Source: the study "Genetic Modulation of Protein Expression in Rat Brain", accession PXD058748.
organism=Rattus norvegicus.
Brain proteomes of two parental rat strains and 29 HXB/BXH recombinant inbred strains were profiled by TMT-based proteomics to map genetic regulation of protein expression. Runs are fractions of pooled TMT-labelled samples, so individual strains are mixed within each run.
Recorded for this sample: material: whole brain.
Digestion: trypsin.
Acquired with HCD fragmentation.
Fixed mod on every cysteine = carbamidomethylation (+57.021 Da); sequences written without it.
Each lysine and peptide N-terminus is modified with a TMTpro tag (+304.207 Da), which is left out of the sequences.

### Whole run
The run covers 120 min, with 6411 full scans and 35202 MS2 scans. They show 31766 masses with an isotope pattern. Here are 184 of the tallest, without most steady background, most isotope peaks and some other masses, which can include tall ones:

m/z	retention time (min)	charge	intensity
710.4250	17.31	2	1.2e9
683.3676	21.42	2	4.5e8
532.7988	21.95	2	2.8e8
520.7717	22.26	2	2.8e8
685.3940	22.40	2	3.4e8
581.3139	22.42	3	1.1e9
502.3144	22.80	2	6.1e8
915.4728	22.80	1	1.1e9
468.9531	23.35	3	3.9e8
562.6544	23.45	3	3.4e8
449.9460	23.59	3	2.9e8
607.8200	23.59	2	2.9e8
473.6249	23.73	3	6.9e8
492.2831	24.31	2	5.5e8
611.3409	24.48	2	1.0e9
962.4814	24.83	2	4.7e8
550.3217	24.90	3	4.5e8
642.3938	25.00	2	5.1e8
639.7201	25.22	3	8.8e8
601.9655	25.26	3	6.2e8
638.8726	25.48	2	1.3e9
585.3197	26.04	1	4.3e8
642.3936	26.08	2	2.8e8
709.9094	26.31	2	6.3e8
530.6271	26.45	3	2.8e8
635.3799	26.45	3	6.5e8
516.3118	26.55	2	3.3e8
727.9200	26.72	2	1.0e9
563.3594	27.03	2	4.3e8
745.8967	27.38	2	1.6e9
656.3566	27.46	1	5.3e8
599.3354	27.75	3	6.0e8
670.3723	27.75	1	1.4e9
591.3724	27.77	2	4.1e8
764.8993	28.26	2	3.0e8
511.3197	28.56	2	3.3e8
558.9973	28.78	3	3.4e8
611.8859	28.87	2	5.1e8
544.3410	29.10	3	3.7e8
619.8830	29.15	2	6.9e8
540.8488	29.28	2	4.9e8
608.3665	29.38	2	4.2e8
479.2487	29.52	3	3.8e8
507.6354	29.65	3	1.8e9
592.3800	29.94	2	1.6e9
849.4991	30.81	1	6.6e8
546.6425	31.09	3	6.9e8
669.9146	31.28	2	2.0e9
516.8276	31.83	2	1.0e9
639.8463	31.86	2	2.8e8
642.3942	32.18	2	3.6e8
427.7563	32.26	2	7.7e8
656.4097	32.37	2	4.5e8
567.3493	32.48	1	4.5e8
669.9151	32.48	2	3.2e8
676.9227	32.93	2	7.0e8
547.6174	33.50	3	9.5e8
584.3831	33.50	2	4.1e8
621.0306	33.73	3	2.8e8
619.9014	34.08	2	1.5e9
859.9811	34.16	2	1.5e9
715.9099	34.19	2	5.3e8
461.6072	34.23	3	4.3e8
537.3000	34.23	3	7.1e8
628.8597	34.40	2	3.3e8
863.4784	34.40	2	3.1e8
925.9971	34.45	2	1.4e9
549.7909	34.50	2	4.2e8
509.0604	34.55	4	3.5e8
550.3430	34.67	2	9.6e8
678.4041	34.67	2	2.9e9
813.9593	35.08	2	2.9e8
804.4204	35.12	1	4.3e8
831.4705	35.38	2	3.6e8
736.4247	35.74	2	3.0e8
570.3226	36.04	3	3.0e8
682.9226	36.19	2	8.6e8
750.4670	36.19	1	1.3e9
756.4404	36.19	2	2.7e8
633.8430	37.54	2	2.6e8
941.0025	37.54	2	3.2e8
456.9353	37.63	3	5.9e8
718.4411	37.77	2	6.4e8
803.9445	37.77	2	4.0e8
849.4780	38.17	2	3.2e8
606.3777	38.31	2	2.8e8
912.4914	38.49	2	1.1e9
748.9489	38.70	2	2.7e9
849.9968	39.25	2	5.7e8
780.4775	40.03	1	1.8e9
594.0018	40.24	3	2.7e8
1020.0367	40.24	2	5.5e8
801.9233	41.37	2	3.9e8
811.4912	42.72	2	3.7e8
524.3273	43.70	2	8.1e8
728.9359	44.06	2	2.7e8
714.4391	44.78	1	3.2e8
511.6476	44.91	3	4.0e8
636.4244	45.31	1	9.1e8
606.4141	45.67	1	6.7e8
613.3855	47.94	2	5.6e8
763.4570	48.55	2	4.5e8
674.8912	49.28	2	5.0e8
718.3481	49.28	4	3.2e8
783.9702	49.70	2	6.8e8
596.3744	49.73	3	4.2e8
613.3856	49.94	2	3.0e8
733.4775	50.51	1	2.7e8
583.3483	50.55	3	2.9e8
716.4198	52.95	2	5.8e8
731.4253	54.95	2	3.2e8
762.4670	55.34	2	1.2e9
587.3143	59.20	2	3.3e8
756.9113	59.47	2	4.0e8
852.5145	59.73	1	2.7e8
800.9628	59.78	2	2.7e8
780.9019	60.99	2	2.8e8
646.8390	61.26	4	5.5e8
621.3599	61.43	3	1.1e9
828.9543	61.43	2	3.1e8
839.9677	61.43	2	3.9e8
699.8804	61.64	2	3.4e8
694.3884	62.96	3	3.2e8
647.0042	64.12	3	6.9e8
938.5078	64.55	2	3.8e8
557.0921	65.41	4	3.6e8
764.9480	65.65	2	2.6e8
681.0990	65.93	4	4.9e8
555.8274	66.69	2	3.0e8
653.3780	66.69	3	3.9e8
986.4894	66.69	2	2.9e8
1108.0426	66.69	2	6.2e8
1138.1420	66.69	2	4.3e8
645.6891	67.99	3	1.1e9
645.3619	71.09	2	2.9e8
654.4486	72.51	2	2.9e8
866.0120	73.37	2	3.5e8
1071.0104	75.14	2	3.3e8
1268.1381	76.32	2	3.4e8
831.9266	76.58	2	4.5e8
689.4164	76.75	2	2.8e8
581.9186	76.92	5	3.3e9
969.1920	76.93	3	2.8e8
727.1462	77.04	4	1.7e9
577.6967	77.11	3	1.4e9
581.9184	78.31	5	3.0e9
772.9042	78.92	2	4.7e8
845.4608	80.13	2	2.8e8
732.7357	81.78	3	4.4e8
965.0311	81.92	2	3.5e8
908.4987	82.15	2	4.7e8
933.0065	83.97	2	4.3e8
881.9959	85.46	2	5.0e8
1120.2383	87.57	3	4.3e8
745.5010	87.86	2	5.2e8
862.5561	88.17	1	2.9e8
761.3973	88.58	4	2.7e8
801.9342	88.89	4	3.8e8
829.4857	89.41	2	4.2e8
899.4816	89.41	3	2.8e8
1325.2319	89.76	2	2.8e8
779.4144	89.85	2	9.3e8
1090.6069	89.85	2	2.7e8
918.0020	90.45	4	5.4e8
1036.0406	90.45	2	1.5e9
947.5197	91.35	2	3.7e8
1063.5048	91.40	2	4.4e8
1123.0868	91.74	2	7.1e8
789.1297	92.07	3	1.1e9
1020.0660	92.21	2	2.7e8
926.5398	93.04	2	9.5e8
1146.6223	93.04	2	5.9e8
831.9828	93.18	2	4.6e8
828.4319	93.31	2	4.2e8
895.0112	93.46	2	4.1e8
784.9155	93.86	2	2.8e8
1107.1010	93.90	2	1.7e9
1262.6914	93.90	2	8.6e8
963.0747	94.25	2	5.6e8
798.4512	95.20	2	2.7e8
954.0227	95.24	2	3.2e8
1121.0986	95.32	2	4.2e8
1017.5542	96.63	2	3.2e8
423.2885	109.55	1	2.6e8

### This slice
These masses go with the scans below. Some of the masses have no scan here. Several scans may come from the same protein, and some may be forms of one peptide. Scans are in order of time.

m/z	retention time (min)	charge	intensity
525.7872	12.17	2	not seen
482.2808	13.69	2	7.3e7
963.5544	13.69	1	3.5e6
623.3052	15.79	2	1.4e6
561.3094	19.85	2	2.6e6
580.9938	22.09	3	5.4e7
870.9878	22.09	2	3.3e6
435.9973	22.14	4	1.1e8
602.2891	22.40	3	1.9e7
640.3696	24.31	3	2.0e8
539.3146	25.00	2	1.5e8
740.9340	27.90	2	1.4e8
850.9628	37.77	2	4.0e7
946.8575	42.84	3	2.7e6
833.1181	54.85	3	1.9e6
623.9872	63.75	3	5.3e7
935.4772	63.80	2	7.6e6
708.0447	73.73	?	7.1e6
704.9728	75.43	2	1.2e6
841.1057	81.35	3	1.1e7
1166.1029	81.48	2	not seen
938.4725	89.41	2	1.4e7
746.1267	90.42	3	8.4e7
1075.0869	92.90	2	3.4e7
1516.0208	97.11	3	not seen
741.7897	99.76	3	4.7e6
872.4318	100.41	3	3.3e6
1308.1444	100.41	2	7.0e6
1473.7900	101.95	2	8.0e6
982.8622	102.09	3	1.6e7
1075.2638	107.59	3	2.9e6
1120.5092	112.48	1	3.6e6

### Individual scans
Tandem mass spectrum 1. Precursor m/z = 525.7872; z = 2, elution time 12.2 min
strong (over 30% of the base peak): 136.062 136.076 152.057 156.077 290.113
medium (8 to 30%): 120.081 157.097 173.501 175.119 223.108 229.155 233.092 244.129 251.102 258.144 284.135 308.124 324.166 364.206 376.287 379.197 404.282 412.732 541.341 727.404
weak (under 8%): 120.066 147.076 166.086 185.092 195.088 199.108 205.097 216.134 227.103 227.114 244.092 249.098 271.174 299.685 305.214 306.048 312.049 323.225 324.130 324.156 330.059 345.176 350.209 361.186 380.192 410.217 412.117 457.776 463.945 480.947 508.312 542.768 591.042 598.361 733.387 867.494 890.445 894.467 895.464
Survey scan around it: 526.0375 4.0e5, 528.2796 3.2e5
Assignment: VHGEPAH - confident
Protein: Similar to SUN2 (Predicted), isoform CRA_a (Sun2, A6HST7)
Peaks accounted for: 156.077 (y1) | 227.114 (y2) | 305.214 (whole tag) | 324.166 (y3) | 364.206 (b4 2+) | 376.287 (a1) | 404.282 (b1) | 412.732 (b5 2+) | 541.341 (b2) | 598.361 (b3) | 727.404 (b4)

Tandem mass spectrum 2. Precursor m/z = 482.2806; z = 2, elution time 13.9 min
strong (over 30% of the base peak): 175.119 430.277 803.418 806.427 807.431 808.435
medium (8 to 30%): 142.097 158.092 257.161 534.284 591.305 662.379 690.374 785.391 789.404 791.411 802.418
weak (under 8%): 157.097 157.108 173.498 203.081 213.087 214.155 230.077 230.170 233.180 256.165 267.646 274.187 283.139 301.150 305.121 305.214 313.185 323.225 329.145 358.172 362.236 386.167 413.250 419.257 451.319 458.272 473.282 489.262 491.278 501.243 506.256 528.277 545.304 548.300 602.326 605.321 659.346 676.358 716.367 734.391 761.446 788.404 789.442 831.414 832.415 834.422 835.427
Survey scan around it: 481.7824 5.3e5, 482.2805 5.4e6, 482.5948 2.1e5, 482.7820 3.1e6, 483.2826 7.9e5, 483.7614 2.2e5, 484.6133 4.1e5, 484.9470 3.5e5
Assignment: GGDGVVR - confident
Protein: 5-oxoprolinase (Oplah, P97608)
Peaks accounted for: 157.097 (int GV) | 157.108 (y1-H2O) | 158.092 (y1-NH3) | 175.119 (y1) | 230.077 (int GDG) | 256.165 (int GVV) | 257.161 (y2-NH3) | 274.187 (y2) | 305.214 (whole tag) | 329.145 (int GDGV) | 362.236 (b1) | 413.250 (y4-NH3) | 419.257 (b2) | 430.277 (y4) | 528.277 (y5-NH3) | 534.284 (b3) | 545.304 (y5) | 591.305 (b4) | 602.326 (y6) | 662.379 (a5) | 690.374 (b5) | 761.446 (a6) | 789.442 (b6)

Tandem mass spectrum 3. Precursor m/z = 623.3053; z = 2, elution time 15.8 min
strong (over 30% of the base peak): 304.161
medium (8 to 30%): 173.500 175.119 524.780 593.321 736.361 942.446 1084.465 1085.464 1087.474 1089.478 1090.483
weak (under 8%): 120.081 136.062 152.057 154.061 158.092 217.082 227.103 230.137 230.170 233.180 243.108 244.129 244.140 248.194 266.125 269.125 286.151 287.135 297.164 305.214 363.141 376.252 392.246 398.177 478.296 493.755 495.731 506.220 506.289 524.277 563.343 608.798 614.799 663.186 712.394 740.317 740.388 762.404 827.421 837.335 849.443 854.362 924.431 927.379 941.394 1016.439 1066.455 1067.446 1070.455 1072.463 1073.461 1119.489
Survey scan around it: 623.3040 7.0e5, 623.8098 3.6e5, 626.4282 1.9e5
Assignment: SNSFSDER - confident
Protein: AHNAK nucleoprotein (Ahnak, A0ABK0LFP9)
Peaks accounted for: 120.081 (immonium F) | 158.092 (y1-NH3) | 175.119 (y1) | 286.151 (y2-H2O) | 287.135 (y2-NH3) | 304.161 (y2) | 305.214 (whole tag) | 392.246 (b1) | 478.296 (a2) | 506.220 (y4) | 506.289 (b2) | 593.321 (b3) | 712.394 (a4) | 740.317 (y6) | 740.388 (b4) | 827.421 (b5) | 837.335 (y7-NH3) | 854.362 (y7) | 924.431 (b6-H2O) | 942.446 (b6)

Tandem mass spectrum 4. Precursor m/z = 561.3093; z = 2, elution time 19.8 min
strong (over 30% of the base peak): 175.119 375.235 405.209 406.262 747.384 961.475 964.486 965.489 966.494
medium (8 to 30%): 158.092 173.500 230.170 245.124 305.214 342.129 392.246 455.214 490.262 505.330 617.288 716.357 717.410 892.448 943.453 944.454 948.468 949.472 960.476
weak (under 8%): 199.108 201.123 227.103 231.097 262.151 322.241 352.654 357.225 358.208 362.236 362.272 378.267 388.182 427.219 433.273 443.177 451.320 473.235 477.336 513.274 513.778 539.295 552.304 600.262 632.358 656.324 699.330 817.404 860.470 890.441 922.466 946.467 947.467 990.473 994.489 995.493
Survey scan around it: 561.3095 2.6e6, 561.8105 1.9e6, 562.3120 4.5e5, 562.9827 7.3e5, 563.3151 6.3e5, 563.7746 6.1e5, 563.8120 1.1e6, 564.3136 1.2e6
Assignment: TPEDLSR - confident
Protein: Mitotic arrest deficient 1 like 1 (Mad1l1, A0A8I6A596)
Peaks accounted for: 158.092 (y1-NH3) | 175.119 (y1) | 245.124 (y2-NH3) | 262.151 (y2) | 305.214 (whole tag) | 342.129 (int PED) | 357.225 (y3-H2O) | 358.208 (y3-NH3) | 375.235 (y3) | 378.267 (a1) | 406.262 (b1) | 455.214 (int PEDL) | 473.235 (y4-NH3) | 490.262 (y4) | 552.304 (prec-H2O 2+) | 632.358 (b3) | 699.330 (y6-NH3) | 716.357 (y6) | 747.384 (b4) | 860.470 (b5)

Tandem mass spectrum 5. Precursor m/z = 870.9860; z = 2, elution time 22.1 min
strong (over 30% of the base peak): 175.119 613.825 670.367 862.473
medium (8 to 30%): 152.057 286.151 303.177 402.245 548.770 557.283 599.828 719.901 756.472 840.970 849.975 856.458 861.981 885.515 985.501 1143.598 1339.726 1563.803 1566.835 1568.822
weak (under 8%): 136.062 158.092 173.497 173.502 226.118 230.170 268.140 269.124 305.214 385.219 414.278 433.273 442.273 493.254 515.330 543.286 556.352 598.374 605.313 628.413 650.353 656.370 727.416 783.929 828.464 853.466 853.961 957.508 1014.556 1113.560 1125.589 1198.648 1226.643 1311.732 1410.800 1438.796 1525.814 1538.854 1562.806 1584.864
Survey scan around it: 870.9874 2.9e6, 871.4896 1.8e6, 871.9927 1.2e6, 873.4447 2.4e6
Assignment: HREEEQLLVQR - confident
Protein: Protein bassoon (Bsn, O88778)
Peaks accounted for: 158.092 (y1-NH3) | 175.119 (y1) | 286.151 (y2-NH3) | 303.177 (y2) | 305.214 (whole tag) | 385.219 (y3-NH3) | 402.245 (y3) | 414.278 (a1) | 442.273 (b1) | 493.254 (b5 2+) | 515.330 (y4) | 548.770 (b6-NH3 2+) | 557.283 (b6 2+) | 598.374 (b2) | 605.313 (b7-NH3 2+) | 613.825 (b7 2+) | 628.413 (y5) | 650.353 (y10 2+) | 670.367 (b8 2+) | 719.901 (b9 2+) | 727.416 (b3) | 756.472 (y6) | 783.929 (b10 2+) | 828.464 (a4) | 856.458 (b4) | 861.981 (prec-H2O 2+) | 862.473 (prec-NH3 2+) | 885.515 (y7) | 957.508 (a5) | 985.501 (b5) | 1014.556 (y8) | 1113.560 (b6) | 1125.589 (y9-H2O) | 1143.598 (y9) | 1198.648 (a7) | 1226.643 (b7) | 1311.732 (a8) | 1339.726 (b8) | 1410.800 (a9) | 1438.796 (b9)

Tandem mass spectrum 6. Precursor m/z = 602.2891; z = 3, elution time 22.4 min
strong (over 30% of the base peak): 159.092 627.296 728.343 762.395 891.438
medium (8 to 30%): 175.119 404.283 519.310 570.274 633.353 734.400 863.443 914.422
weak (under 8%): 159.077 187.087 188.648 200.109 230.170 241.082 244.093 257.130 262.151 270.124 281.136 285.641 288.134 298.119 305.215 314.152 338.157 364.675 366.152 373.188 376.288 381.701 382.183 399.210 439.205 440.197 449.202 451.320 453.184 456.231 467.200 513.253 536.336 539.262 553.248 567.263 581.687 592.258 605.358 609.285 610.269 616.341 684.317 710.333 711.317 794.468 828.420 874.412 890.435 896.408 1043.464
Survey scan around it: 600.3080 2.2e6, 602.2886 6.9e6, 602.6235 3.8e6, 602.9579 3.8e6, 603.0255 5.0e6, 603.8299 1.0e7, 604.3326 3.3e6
Assignment: VDNEEWTGGGGHSR - confident
Protein: Secretogranin-1 (Chgb, O35314)
Peaks accounted for: 159.077 (int TG) | 159.092 (immonium W) | 175.119 (y1) | 200.109 (y3 2+) | 244.093 (int NE) | 257.130 (y5 2+) | 262.151 (y2) | 270.124 (int WT-H2O) | 285.641 (y6 2+) | 288.134 (int WT) | 305.215 (whole tag) | 314.152 (y7 2+) | 364.675 (y8 2+) | 376.288 (a1) | 382.183 (y3-NH3) | 399.210 (y3) | 404.283 (b1) | 439.205 (y4-NH3) | 449.202 (y9-NH3 2+) | 456.231 (y4) | 513.253 (y5) | 519.310 (b2) | 553.248 (y6-NH3) | 570.274 (y6) | 605.358 (a3) | 609.285 (y7-H2O) | 610.269 (y7-NH3) | 627.296 (y7) | 633.353 (b3) | 710.333 (y8-H2O) | 711.317 (y8-NH3) | 728.343 (y8) | 734.400 (a4) | 762.395 (b4) | 863.443 (a5) | 874.412 (b5-NH3) | 891.438 (b5) | 896.408 (y9-H2O) | 914.422 (y9) | 1043.464 (y10)

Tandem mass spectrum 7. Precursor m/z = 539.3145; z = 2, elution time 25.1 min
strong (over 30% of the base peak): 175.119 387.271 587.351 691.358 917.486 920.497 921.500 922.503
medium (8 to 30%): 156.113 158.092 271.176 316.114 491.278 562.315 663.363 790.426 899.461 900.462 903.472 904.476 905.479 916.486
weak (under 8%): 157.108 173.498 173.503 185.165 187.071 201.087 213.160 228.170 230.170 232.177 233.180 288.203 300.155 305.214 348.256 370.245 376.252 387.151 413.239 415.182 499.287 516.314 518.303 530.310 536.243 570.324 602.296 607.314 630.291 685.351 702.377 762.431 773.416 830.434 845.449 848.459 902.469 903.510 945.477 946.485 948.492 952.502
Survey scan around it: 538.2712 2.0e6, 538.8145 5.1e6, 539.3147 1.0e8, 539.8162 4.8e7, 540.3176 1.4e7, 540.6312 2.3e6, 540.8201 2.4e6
Assignment: ADAEVLR - confident
Protein: Annexin A5 (Anxa5, P14668)
Peaks accounted for: 157.108 (y1-H2O) | 158.092 (y1-NH3) | 175.119 (y1) | 185.165 (int VL-CO) | 187.071 (int DA) | 201.087 (int AE) | 213.160 (int VL) | 271.176 (y2-NH3) | 288.203 (y2) | 300.155 (int AEV) | 305.214 (whole tag) | 316.114 (int DAE) | 348.256 (a1) | 370.245 (y3-NH3) | 376.252 (b1) | 387.271 (y3) | 413.239 (int AEVL) | 415.182 (int DAEV) | 491.278 (b2) | 499.287 (y4-NH3) | 516.314 (y4) | 530.310 (prec-H2O 2+) | 562.315 (b3) | 570.324 (y5-NH3) | 587.351 (y5) | 663.363 (a4) | 685.351 (y6-NH3) | 691.358 (b4) | 702.377 (y6) | 762.431 (a5) | 790.426 (b5) | 903.510 (b6)

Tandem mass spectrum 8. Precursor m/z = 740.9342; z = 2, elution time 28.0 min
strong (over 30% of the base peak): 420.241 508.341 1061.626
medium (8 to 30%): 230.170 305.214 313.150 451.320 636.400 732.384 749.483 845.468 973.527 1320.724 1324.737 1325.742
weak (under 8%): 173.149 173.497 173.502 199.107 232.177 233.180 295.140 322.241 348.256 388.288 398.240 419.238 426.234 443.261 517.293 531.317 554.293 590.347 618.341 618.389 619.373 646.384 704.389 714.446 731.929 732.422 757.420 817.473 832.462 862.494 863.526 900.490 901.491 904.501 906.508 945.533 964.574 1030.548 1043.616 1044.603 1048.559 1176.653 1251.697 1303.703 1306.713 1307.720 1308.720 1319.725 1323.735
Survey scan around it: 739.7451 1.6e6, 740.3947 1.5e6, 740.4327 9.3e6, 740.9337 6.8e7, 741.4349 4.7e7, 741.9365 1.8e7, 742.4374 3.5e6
Assignment: DPTNLQGK - confident
Protein: Spectrin alpha chain, non-erythrocytic 1 (Sptan1, P16086)
Peaks accounted for: 199.107 (int PT) | 295.140 (int PTN-H2O) | 305.214 (whole tag) | 313.150 (int PTN) | 420.241 (b1) | 426.234 (int PTNL) | 451.320 (y1) | 508.341 (y2) | 517.293 (b2) | 531.317 (y7 2+) | 554.293 (int PTNLQ) | 590.347 (a3) | 618.341 (b3) | 618.389 (y3-H2O) | 619.373 (y3-NH3) | 636.400 (y3) | 704.389 (a4) | 731.929 (prec-H2O 2+) | 732.384 (b4) | 732.422 (prec-NH3 2+) | 749.483 (y4) | 817.473 (a5) | 845.468 (b5) | 863.526 (y5) | 945.533 (a6) | 964.574 (y6) | 973.527 (b6) | 1030.548 (b7) | 1043.616 (y7-H2O) | 1044.603 (y7-NH3) | 1061.626 (y7)

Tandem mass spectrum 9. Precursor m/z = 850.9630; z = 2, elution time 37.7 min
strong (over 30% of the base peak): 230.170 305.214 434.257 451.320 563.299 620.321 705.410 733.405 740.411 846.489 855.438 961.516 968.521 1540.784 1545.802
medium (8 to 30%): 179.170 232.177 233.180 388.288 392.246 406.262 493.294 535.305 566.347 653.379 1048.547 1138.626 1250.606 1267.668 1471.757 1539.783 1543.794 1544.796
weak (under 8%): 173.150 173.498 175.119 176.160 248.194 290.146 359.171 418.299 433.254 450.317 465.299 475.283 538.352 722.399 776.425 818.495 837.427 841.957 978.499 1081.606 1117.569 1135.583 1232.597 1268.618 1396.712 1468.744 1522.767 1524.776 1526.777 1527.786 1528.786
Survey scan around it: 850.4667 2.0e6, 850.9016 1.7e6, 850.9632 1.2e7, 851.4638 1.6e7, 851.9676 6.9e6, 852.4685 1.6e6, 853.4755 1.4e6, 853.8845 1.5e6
Assignment: EEGIIDSSDK - confident
Protein: Eukaryotic translation initiation factor 5 (Eif5, Q07205)
Peaks accounted for: 305.214 (whole tag) | 406.262 (a1) | 434.257 (b1) | 451.320 (y1) | 535.305 (a2) | 563.299 (b2) | 566.347 (y2) | 620.321 (b3) | 653.379 (y3) | 705.410 (a4) | 722.399 (y4-H2O) | 733.405 (b4) | 740.411 (y4) | 818.495 (a5) | 837.427 (y5-H2O) | 841.957 (prec-H2O 2+) | 846.489 (b5) | 855.438 (y5) | 961.516 (b6) | 968.521 (y6) | 1048.547 (b7) | 1081.606 (y7) | 1117.569 (b8-H2O) | 1135.583 (b8) | 1138.626 (y8) | 1232.597 (b9-H2O) | 1250.606 (b9) | 1267.668 (y9)

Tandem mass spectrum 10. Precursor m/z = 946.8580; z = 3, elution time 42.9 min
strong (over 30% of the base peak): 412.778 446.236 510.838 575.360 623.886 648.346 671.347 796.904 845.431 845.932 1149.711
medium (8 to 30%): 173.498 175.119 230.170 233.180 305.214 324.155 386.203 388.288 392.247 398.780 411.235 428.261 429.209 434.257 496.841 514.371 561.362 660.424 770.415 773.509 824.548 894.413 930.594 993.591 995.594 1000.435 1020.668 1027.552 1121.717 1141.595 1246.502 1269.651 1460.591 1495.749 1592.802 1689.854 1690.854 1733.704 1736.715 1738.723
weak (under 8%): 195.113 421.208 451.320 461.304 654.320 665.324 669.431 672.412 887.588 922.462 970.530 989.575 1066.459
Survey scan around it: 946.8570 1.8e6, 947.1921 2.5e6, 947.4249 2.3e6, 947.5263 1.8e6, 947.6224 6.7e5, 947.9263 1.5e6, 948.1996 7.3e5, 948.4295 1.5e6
Assignment: SKPVEPPPEQNGSIVPQPSSR - confident
Protein: Synaptosomal-associated protein 29 (Snap29, Q9Z2P6)
Peaks accounted for: 175.119 (y1) | 195.113 (int PP) | 305.214 (whole tag) | 324.155 (int EPP) | 392.247 (b1) | 412.778 (b2 2+) | 421.208 (int EPPP) | 429.209 (y4-NH3) | 446.236 (y4) | 461.304 (b3 2+) | 510.838 (b4 2+) | 575.360 (b5 2+) | 623.886 (b6 2+) | 654.320 (y6-NH3) | 671.347 (y6) | 672.412 (b7 2+) | 770.415 (y7) | 796.904 (y15 2+) | 824.548 (b2) | 845.431 (y16 2+) | 845.932 (y16 2+ 13C) | 970.530 (y9) | 1020.668 (b4) | 1027.552 (y10) | 1121.717 (a5) | 1141.595 (y11) | 1149.711 (b5) | 1269.651 (y12) | 1495.749 (y14) | 1592.802 (y15) | 1689.854 (y16) | 1690.854 (y16 13C)
Probable co-eluting peptide: EACYGDMDGYPGVR (2+, m/z 947.42): 428.261 (y4) | 648.346 (y6) | 665.324 (b3) | 894.413 (y8) | 1000.435 (b6) | 1066.459 (y10) | 1246.502 (b8) | 1460.591 (y13)

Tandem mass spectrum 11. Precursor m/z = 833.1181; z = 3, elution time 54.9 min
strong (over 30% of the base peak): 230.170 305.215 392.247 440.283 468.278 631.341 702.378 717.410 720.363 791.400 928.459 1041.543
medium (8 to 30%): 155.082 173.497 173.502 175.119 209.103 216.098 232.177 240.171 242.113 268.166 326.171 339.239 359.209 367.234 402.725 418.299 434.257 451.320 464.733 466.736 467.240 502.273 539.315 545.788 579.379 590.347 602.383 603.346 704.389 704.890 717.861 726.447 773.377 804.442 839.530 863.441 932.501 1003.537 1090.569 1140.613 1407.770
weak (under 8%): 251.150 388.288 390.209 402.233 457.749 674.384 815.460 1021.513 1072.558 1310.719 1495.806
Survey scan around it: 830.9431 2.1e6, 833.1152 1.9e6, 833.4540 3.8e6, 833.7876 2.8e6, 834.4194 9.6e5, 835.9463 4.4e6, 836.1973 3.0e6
Assignment: SPLDSQASPGLVLHAGATTSQR - confident
Protein: 3',5'-cyclic-AMP phosphodiesterase 4A (Pde4a, P54748)
Peaks accounted for: 155.082 (int PG) | 175.119 (y1) | 209.103 (int HA) | 216.098 (int SQ) | 242.113 (int SPG) | 251.150 (int LH) | 268.166 (int PGL) | 305.215 (whole tag) | 326.171 (int PLD) | 367.234 (int PGLV) | 390.209 (y3) | 392.247 (b1) | 464.733 (y9 2+) | 602.383 (b3) | 704.389 (y14 2+) | 704.890 (y14 2+ 13C) | 717.410 (b4) | 720.363 (y7) | 791.400 (y8) | 804.442 (b5) | 928.459 (y9) | 932.501 (b6) | 1003.537 (b7) | 1041.543 (y10) | 1072.558 (b8-H2O) | 1090.569 (b8) | 1140.613 (y11) | 1310.719 (y13) | 1407.770 (y14)
Probable co-eluting peptide: EGVSADSAATSHQIIFQK (3+, m/z 833.12): 451.320 (y1) | 579.379 (y2) | 590.347 (b3) | 726.447 (y3) | 839.530 (y4) | 863.441 (b6) | 1021.513 (b8)

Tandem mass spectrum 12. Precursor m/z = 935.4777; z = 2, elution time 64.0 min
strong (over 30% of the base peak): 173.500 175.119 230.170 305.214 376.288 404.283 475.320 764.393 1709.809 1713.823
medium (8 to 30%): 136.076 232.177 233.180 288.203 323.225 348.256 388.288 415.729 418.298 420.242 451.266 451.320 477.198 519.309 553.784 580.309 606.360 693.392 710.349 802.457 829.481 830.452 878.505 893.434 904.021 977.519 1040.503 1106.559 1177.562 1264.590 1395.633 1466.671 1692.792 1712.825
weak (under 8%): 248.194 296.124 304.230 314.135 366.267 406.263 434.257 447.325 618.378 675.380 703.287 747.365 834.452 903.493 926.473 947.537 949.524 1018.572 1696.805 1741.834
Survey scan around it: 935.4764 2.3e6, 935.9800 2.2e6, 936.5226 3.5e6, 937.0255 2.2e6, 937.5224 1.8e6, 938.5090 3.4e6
Assignment: VAMSHFEPSEYIR - confident
Protein: Aconitate hydratase, mitochondrial (Aco2, Q9ER34)
Peaks accounted for: 136.076 (immonium Y) | 175.119 (y1) | 288.203 (y2) | 296.124 (int EPS-H2O) | 305.214 (whole tag) | 314.135 (int EPS) | 376.288 (a1) | 404.283 (b1) | 447.325 (a2) | 451.266 (y3) | 475.320 (b2) | 477.198 (int PSEY) | 553.784 (b7 2+) | 580.309 (y4) | 606.360 (b3) | 675.380 (b4-H2O) | 693.392 (b4) | 710.349 (b10 2+) | 747.365 (y6-NH3) | 764.393 (y6) | 802.457 (a5) | 830.452 (b5) | 893.434 (y7) | 926.473 (prec-H2O 2+) | 949.524 (a6) | 977.519 (b6) | 1040.503 (y8) | 1106.559 (b7) | 1177.562 (y9) | 1264.590 (y10) | 1395.633 (y11) | 1466.671 (y12)

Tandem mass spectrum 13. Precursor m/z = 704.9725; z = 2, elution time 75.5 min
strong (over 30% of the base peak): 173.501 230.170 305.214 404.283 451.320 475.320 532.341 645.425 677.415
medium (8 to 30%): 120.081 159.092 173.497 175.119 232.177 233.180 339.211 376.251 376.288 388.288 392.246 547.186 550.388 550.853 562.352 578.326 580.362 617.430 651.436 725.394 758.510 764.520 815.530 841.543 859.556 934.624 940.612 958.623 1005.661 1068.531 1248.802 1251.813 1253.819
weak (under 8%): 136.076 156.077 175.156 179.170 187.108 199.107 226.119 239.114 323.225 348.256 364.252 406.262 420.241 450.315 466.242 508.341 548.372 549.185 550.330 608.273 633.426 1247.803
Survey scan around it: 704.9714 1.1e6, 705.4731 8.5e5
Assignment: VAGILTVK - confident
Protein: Aconitate hydratase, mitochondrial (Aco2, Q9ER34)
Peaks accounted for: 305.214 (whole tag) | 376.288 (a1) | 404.283 (b1) | 451.320 (y1) | 475.320 (b2) | 532.341 (b3) | 550.388 (y2) | 617.430 (a4) | 633.426 (y3-H2O) | 645.425 (b4) | 651.436 (y3) | 758.510 (b5) | 764.520 (y4) | 841.543 (b6-H2O) | 859.556 (b6) | 934.624 (y6) | 940.612 (b7-H2O) | 958.623 (b7) | 1005.661 (y7)

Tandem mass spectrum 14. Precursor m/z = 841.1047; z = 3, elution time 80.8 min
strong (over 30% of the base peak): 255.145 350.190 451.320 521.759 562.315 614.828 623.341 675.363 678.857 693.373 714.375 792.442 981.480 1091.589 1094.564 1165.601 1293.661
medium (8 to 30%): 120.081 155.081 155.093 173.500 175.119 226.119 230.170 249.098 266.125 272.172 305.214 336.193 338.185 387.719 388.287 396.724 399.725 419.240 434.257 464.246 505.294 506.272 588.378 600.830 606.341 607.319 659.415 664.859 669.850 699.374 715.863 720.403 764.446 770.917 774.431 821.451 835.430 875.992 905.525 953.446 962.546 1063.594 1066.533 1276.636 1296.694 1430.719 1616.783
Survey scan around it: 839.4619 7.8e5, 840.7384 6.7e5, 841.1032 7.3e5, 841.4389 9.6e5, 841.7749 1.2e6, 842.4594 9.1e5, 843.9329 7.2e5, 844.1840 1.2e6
Assignment: EATSVLGEHQALCTITSFPR - confident
Protein: Glutamate--cysteine ligase catalytic subunit (Gclc, P19468)
Peaks accounted for: 120.081 (immonium F) | 175.119 (y1) | 255.145 (y2-NH3) | 266.125 (int HQ) | 272.172 (y2) | 305.214 (whole tag) | 419.240 (y3) | 434.257 (b1) | 505.294 (b2) | 506.272 (y4) | 606.341 (b3) | 607.319 (y5) | 614.828 (b9 2+) | 669.850 (b10-H2O 2+) | 675.363 (b4-H2O) | 678.857 (b10 2+) | 693.373 (b4) | 714.375 (b11 2+) | 715.863 (y12 2+) | 720.403 (y6) | 764.446 (a5) | 770.917 (b12 2+) | 774.431 (b5-H2O) | 792.442 (b5) | 821.451 (y7) | 835.430 (prec-NH3 3+) | 905.525 (b6) | 962.546 (b7) | 981.480 (y8) | 1063.594 (a8) | 1091.589 (b8) | 1094.564 (y9) | 1165.601 (y10) | 1276.636 (y11-NH3) | 1293.661 (y11) | 1430.719 (y12) | 1616.783 (y14)

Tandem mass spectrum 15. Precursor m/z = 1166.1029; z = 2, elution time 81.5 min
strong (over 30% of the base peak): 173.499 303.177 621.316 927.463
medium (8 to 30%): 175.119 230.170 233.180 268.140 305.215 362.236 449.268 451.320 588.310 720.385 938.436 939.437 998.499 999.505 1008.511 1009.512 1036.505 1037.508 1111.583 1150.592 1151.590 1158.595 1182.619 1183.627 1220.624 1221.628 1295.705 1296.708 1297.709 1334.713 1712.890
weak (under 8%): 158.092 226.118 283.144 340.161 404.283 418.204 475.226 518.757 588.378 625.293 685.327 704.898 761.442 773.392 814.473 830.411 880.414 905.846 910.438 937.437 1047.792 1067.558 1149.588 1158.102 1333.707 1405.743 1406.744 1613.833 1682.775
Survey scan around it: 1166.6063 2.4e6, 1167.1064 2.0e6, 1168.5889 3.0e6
Assignment: GSGDVCGVLALAPGANLGDGAR - confident
Protein: Probable N-acetyltransferase 14 (Nat14, A6KNQ5)
Peaks accounted for: 158.092 (y1-NH3) | 175.119 (y1) | 226.118 (int APG) | 303.177 (y3) | 305.215 (whole tag) | 340.161 (int PGAN) | 362.236 (b1) | 418.204 (y4) | 449.268 (b2) | 475.226 (y5) | 588.310 (y6) | 621.316 (b4) | 685.327 (y7-NH3) | 720.385 (b5) | 773.392 (y8) | 830.411 (y9) | 880.414 (b6) | 910.438 (y10-NH3) | 927.463 (y10) | 937.437 (b7) | 998.499 (y11) | 999.505 (y11 13C) | 1008.511 (a8) | 1009.512 (a8 13C) | 1036.505 (b8) | 1111.583 (y12) | 1149.588 (b9) | 1182.619 (y13) | 1183.627 (y13 13C) | 1220.624 (b10) | 1295.705 (y14) | 1296.708 (y14 13C) | 1297.709 (y14 13C2) | 1333.707 (b11)

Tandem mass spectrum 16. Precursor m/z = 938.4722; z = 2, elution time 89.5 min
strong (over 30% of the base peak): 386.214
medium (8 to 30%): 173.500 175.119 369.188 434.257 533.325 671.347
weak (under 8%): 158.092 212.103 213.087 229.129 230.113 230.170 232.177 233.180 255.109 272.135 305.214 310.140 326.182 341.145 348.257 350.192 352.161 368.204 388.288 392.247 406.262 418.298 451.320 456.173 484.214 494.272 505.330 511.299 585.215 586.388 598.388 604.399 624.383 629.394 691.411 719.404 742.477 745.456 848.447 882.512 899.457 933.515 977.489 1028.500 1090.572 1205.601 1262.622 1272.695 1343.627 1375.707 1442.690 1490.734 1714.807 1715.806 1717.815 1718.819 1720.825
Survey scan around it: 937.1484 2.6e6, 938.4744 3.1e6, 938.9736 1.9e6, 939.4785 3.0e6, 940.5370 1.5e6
Assignment: EVWEELDGLDPNR - confident
Protein: Nucleobindin-1 (Nucb1, Q63083)
Peaks accounted for: 158.092 (y1-NH3) | 175.119 (y1) | 212.103 (int PN) | 213.087 (int DP) | 272.135 (y2-NH3) | 305.214 (whole tag) | 368.204 (y3-H2O) | 369.188 (y3-NH3) | 386.214 (y3) | 406.262 (a1) | 434.257 (b1) | 484.214 (y4-NH3) | 505.330 (a2) | 533.325 (b2) | 671.347 (y6) | 691.411 (a3) | 719.404 (b3) | 848.447 (b4) | 899.457 (y8) | 977.489 (b5) | 1028.500 (y9) | 1090.572 (b6) | 1205.601 (b7) | 1262.622 (b8) | 1343.627 (y11) | 1375.707 (b9) | 1442.690 (y12) | 1490.734 (b10)

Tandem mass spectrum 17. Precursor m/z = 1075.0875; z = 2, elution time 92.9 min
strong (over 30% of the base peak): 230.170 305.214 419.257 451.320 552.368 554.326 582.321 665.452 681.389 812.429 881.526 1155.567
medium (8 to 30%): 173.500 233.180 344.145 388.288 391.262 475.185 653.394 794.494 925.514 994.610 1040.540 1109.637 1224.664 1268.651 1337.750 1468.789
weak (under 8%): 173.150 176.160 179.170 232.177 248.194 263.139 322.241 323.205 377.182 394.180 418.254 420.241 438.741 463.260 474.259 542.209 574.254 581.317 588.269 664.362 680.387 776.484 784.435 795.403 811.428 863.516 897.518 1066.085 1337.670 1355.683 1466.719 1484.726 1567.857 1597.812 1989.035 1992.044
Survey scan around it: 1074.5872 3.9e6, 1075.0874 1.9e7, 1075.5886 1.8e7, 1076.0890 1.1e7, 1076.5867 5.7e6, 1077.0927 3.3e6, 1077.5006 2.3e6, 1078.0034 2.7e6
Assignment: NYVMIDDISELTK - confident
Protein: Protein bassoon (Bsn, O88778)
Peaks accounted for: 263.139 (int YV) | 305.214 (whole tag) | 344.145 (int IDD) | 391.262 (a1) | 394.180 (int YVM) | 419.257 (b1) | 451.320 (y1) | 475.185 (int MIDD) | 552.368 (y2) | 554.326 (a2) | 582.321 (b2) | 653.394 (a3) | 664.362 (b3-NH3) | 665.452 (y3) | 681.389 (b3) | 776.484 (y4-H2O) | 784.435 (y11 2+) | 794.494 (y4) | 795.403 (b4-NH3) | 812.429 (b4) | 863.516 (y5-H2O) | 881.526 (y5) | 897.518 (a5) | 925.514 (b5) | 994.610 (y6) | 1040.540 (b6) | 1066.085 (prec-H2O 2+) | 1109.637 (y7) | 1155.567 (b7) | 1224.664 (y8) | 1268.651 (b8) | 1337.670 (b9-H2O) | 1337.750 (y9) | 1355.683 (b9) | 1466.719 (b10-H2O) | 1468.789 (y10) | 1484.726 (b10) | 1567.857 (y11) | 1597.812 (b11)

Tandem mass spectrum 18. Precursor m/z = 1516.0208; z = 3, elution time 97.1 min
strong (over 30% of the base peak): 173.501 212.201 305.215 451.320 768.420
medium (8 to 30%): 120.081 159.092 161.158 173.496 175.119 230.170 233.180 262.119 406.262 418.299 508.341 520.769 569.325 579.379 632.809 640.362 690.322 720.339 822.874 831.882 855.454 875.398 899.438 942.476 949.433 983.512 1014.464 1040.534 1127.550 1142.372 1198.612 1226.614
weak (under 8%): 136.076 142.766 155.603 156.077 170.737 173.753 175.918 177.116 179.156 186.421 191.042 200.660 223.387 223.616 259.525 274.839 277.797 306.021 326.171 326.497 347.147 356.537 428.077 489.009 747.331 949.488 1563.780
Assignment: TYAQSQGWWTGEDEFNFAQVFSPADDHLDCCAGK - confident
Protein: Secernin-1 (Scrn1, Q6AY84)
Peaks accounted for: 120.081 (immonium F) | 136.076 (immonium Y) | 159.092 (immonium W) | 262.119 (int FN) | 305.215 (whole tag) | 406.262 (b1) | 451.320 (y1) | 508.341 (y2) | 569.325 (b2) | 579.379 (y3) | 632.809 (y8 2+) | 640.362 (b3) | 690.322 (y9 2+) | 768.420 (b4) | 822.874 (y12-H2O 2+) | 831.882 (y12 2+) | 855.454 (b5) | 875.398 (y13 2+) | 899.438 (y5) | 983.512 (b6) | 1014.464 (y6) | 1040.534 (b7) | 1127.550 (y7) | 1198.612 (a8) | 1226.614 (b8)

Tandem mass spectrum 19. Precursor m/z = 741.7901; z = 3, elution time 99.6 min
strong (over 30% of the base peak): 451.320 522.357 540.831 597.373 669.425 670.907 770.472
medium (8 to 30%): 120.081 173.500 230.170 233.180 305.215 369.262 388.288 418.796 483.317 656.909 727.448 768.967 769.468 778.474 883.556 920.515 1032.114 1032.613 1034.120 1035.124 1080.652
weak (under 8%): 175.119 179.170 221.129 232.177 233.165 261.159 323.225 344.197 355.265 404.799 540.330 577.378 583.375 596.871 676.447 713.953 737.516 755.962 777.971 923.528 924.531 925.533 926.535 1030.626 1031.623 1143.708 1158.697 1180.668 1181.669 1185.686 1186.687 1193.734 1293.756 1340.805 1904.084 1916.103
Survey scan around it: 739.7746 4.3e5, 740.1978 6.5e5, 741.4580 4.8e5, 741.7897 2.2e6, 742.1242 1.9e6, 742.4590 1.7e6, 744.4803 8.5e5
Assignment: KVEDLFLTFAK - confident
Protein: Spectrin alpha chain, non-erythrocytic 1 (Sptan1, P16086)
Peaks accounted for: 120.081 (immonium F) | 233.165 (int LF-CO) | 261.159 (int LF) | 305.215 (whole tag) | 369.262 (b1 2+) | 418.796 (b2 2+) | 451.320 (y1) | 483.317 (b3 2+) | 522.357 (y2) | 540.831 (b4 2+) | 597.373 (b5 2+) | 669.425 (y3) | 670.907 (b6 2+) | 727.448 (b7 2+) | 737.516 (b1) | 768.967 (b8-H2O 2+) | 769.468 (b8-H2O 2+ 13C) | 770.472 (y4) | 777.971 (b8 2+) | 883.556 (y5) | 1030.626 (y6) | 1031.623 (y6 13C) | 1080.652 (b4) | 1143.708 (y7) | 1193.734 (b5) | 1340.805 (b6)

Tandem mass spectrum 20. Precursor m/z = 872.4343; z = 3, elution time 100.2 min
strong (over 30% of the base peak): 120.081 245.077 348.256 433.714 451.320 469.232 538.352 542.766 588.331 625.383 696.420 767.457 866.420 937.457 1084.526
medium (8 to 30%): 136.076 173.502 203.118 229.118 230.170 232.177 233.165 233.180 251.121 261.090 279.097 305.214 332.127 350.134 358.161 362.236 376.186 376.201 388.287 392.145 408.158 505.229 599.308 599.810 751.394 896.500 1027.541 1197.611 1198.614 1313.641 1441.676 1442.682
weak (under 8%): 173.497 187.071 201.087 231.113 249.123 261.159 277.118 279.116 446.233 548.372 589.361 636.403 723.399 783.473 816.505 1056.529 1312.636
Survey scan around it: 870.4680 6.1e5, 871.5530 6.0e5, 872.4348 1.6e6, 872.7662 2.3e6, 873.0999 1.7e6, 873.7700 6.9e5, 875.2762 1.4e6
Assignment: GPEYDAFLDEFMEAASSK - confident
Protein: NADP-dependent malic enzyme (Me1, P13697)
Peaks accounted for: 120.081 (immonium F) | 136.076 (immonium Y) | 187.071 (int DA) | 201.087 (int EA) | 229.118 (int LD) | 233.165 (int FL-CO) | 245.077 (int DE) | 249.123 (int EF-CO) | 251.121 (int FM-CO) | 261.090 (int ME) | 261.159 (int FL) | 277.118 (int EF) | 279.097 (int YD) | 279.116 (int FM) | 305.214 (whole tag) | 332.127 (int MEA) | 350.134 (int YDA) | 358.161 (int LDE) | 362.236 (b1) | 376.186 (int FLD) | 392.145 (int DEF) | 408.158 (int EFM) | 451.320 (y1) | 505.229 (int FLDE) | 538.352 (y2) | 588.331 (b3) | 625.383 (y3) | 696.420 (y4) | 723.399 (a4) | 751.394 (b4) | 767.457 (y5) | 866.420 (b5) | 896.500 (y6) | 937.457 (b6) | 1027.541 (y7) | 1056.529 (a7) | 1084.526 (b7) | 1197.611 (b8) | 1198.614 (b8 13C) | 1312.636 (b9) | 1313.641 (b9 13C) | 1441.676 (b10) | 1442.682 (b10 13C)

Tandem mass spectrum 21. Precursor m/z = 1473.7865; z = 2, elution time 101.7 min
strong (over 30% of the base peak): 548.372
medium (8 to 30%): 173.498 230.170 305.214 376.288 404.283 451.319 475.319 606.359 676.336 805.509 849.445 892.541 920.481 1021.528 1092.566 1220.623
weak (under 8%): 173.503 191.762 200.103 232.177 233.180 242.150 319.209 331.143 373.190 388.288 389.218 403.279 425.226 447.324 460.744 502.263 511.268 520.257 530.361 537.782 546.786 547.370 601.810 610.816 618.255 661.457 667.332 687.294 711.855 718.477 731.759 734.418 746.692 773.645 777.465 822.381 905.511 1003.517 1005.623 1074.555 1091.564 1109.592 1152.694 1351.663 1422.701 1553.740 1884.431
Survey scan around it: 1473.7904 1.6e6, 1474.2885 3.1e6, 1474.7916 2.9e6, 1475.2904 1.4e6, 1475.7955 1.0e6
Assignment: VAMQDATAQMAMLQFISSGLPK - confident
Protein: Aconitate hydratase, mitochondrial (Aco2, Q9ER34)
Peaks accounted for: 200.103 (int AQ) | 242.150 (int LQ) | 305.214 (whole tag) | 331.143 (int AMQ) | 373.190 (int MLQ) | 376.288 (a1) | 389.218 (int LQF) | 404.283 (b1) | 447.324 (a2) | 451.319 (y1) | 475.319 (b2) | 520.257 (int MLQF) | 530.361 (y2-H2O) | 548.372 (y2) | 606.359 (b3) | 661.457 (y3) | 718.477 (y4) | 734.418 (b4) | 805.509 (y5) | 849.445 (b5) | 892.541 (y6) | 920.481 (b6) | 1003.517 (b7-H2O) | 1005.623 (y7) | 1021.528 (b7) | 1074.555 (b8-H2O) | 1092.566 (b8) | 1152.694 (y8) | 1220.623 (b9) | 1351.663 (b10) | 1422.701 (b11) | 1553.740 (b12)

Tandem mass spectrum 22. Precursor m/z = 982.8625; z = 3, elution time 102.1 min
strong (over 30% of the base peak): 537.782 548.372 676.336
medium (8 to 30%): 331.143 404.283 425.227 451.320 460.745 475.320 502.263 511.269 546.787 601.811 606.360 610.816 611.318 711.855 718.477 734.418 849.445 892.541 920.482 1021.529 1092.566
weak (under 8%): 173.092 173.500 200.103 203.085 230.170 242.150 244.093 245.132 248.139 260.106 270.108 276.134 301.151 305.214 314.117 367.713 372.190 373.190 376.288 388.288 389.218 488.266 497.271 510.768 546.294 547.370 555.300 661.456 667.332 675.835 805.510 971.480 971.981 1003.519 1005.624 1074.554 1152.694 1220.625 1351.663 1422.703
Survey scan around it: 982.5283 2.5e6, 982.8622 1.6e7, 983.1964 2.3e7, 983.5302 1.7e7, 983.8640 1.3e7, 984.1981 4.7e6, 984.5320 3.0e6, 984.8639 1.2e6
The same neutral mass as scan 21, in a different charge state and at about the same time. The peaks in common include scan 21's y1, y2, y3, y4, y5, y6, y7 and y8.
Assignment: VAMQDATAQMAMLQFISSGLPK - confident
Protein: Aconitate hydratase, mitochondrial (Aco2, Q9ER34)
Peaks accounted for: 173.092 (int AT) | 200.103 (int AQ) | 203.085 (int AM) | 242.150 (int LQ) | 244.093 (int QD) | 245.132 (int ML) | 248.139 (int QF-CO) | 260.106 (int MQ) | 276.134 (int QF) | 301.151 (int TAQ) | 305.214 (whole tag) | 331.143 (int AMQ) | 372.190 (int ATAQ) | 373.190 (int MLQ) | 376.288 (a1) | 389.218 (int LQF) | 404.283 (b1) | 451.320 (y1) | 475.320 (b2) | 548.372 (y2) | 606.360 (b3) | 661.456 (y3) | 718.477 (y4) | 734.418 (b4) | 805.510 (y5) | 849.445 (b5) | 892.541 (y6) | 920.482 (b6) | 1003.519 (b7-H2O) | 1005.624 (y7) | 1021.529 (b7) | 1074.554 (b8-H2O) | 1092.566 (b8) | 1152.694 (y8) | 1220.625 (b9) | 1351.663 (b10) | 1422.703 (b11)

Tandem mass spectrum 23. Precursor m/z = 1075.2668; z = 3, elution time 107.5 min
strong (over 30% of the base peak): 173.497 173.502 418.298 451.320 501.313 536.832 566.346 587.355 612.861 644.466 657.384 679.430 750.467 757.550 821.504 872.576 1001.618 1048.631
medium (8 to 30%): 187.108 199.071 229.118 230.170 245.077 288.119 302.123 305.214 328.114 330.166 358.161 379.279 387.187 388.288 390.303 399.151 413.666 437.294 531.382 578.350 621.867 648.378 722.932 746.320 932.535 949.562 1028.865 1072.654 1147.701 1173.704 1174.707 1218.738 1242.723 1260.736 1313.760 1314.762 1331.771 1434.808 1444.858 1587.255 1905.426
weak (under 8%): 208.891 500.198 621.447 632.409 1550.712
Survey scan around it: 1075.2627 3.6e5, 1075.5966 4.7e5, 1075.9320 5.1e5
Assignment: ILLLDEATSALDTESEAVVQAALDK - confident
Protein: P-type phospholipid transporter (Abcb1a, A0A9K3Y745)
Peaks accounted for: 229.118 (int LD) | 245.077 (int DE) | 288.119 (int SEA) | 305.214 (whole tag) | 330.166 (int LDT) | 358.161 (int LDE) | 387.187 (int SALD) | 390.303 (a1) | 418.298 (b1) | 451.320 (y1) | 531.382 (b2) | 566.346 (y2) | 644.466 (b3) | 679.430 (y3) | 750.467 (y4) | 757.550 (b4) | 821.504 (y5) | 872.576 (b5) | 932.535 (y6-NH3) | 949.562 (y6) | 1001.618 (b6) | 1048.631 (y7) | 1072.654 (b7) | 1147.701 (y8) | 1173.704 (b8) | 1174.707 (b8 13C) | 1218.738 (y9) | 1242.723 (b9-H2O) | 1260.736 (b9) | 1313.760 (b10-H2O) | 1314.762 (b10-H2O 13C) | 1331.771 (b10) | 1434.808 (y11) | 1444.858 (b11)

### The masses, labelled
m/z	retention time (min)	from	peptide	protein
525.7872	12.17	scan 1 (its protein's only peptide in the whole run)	VHGEPAH	Sun2 (rests on one peptide)
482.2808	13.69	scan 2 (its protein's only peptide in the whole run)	GGDGVVR	Oplah (rests on one peptide)
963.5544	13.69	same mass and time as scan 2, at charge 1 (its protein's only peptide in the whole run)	GGDGVVR	Oplah (rests on one peptide)
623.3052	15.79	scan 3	SNSFSDER	Ahnak
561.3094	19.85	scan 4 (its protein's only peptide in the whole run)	TPEDLSR	Mad1l1 (rests on one peptide)
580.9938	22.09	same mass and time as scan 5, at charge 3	HREEEQLLVQR	Bsn
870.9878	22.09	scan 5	HREEEQLLVQR	Bsn
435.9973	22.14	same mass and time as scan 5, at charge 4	HREEEQLLVQR	Bsn
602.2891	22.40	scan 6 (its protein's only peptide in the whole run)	VDNEEWTGGGGHSR	Chgb (rests on one peptide)
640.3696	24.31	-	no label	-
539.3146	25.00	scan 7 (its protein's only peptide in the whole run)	ADAEVLR	Anxa5 (rests on one peptide)
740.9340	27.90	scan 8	DPTNLQGK	Sptan1
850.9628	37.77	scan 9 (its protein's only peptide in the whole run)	EEGIIDSSDK	Eif5 (rests on one peptide)
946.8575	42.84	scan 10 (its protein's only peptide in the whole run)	SKPVEPPPEQNGSIVPQPSSR	Snap29 (rests on one peptide)
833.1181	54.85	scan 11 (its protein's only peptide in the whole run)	SPLDSQASPGLVLHAGATTSQR	Pde4a (rests on one peptide)
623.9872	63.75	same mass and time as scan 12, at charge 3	VAMSHFEPSEYIR	Aco2
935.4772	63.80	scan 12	VAMSHFEPSEYIR	Aco2
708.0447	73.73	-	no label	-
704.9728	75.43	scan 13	VAGILTVK	Aco2
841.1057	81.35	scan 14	EATSVLGEHQALCTITSFPR	Gclc
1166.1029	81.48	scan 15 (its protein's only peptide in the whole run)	GSGDVCGVLALAPGANLGDGAR	Nat14 (rests on one peptide)
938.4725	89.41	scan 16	EVWEELDGLDPNR	Nucb1
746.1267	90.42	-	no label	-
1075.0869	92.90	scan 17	NYVMIDDISELTK	Bsn
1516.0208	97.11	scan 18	TYAQSQGWWTGEDEFNFAQVFSPADDHLDCCAGK	Scrn1
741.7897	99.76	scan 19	KVEDLFLTFAK	Sptan1
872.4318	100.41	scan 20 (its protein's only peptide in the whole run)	GPEYDAFLDEFMEAASSK	Me1 (rests on one peptide)
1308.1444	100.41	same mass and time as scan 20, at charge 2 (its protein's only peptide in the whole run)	GPEYDAFLDEFMEAASSK	Me1 (rests on one peptide)
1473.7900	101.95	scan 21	VAMQDATAQMAMLQFISSGLPK	Aco2
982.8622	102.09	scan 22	VAMQDATAQMAMLQFISSGLPK	Aco2
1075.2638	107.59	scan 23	ILLLDEATSALDTESEAVVQAALDK	Abcb1a
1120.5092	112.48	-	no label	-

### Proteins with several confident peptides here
- Scans 5 and 17: 2 peptides of Protein bassoon (Bsn, O88778). These scans cover residues 2398-2408 and 3224-3236 of its 3938 residues.
- Scans 8 and 19: 2 peptides of Spectrin alpha chain, non-erythrocytic 1 (Sptan1, P16086). These scans cover residues 74-81 and 2088-2098 of its 2472 residues.
- Scans 12, 13, 21 and 22: 3 peptides of Aconitate hydratase, mitochondrial (Aco2, Q9ER34). These scans cover residues 32-44, 96-117 and 251-258 of its 780 residues.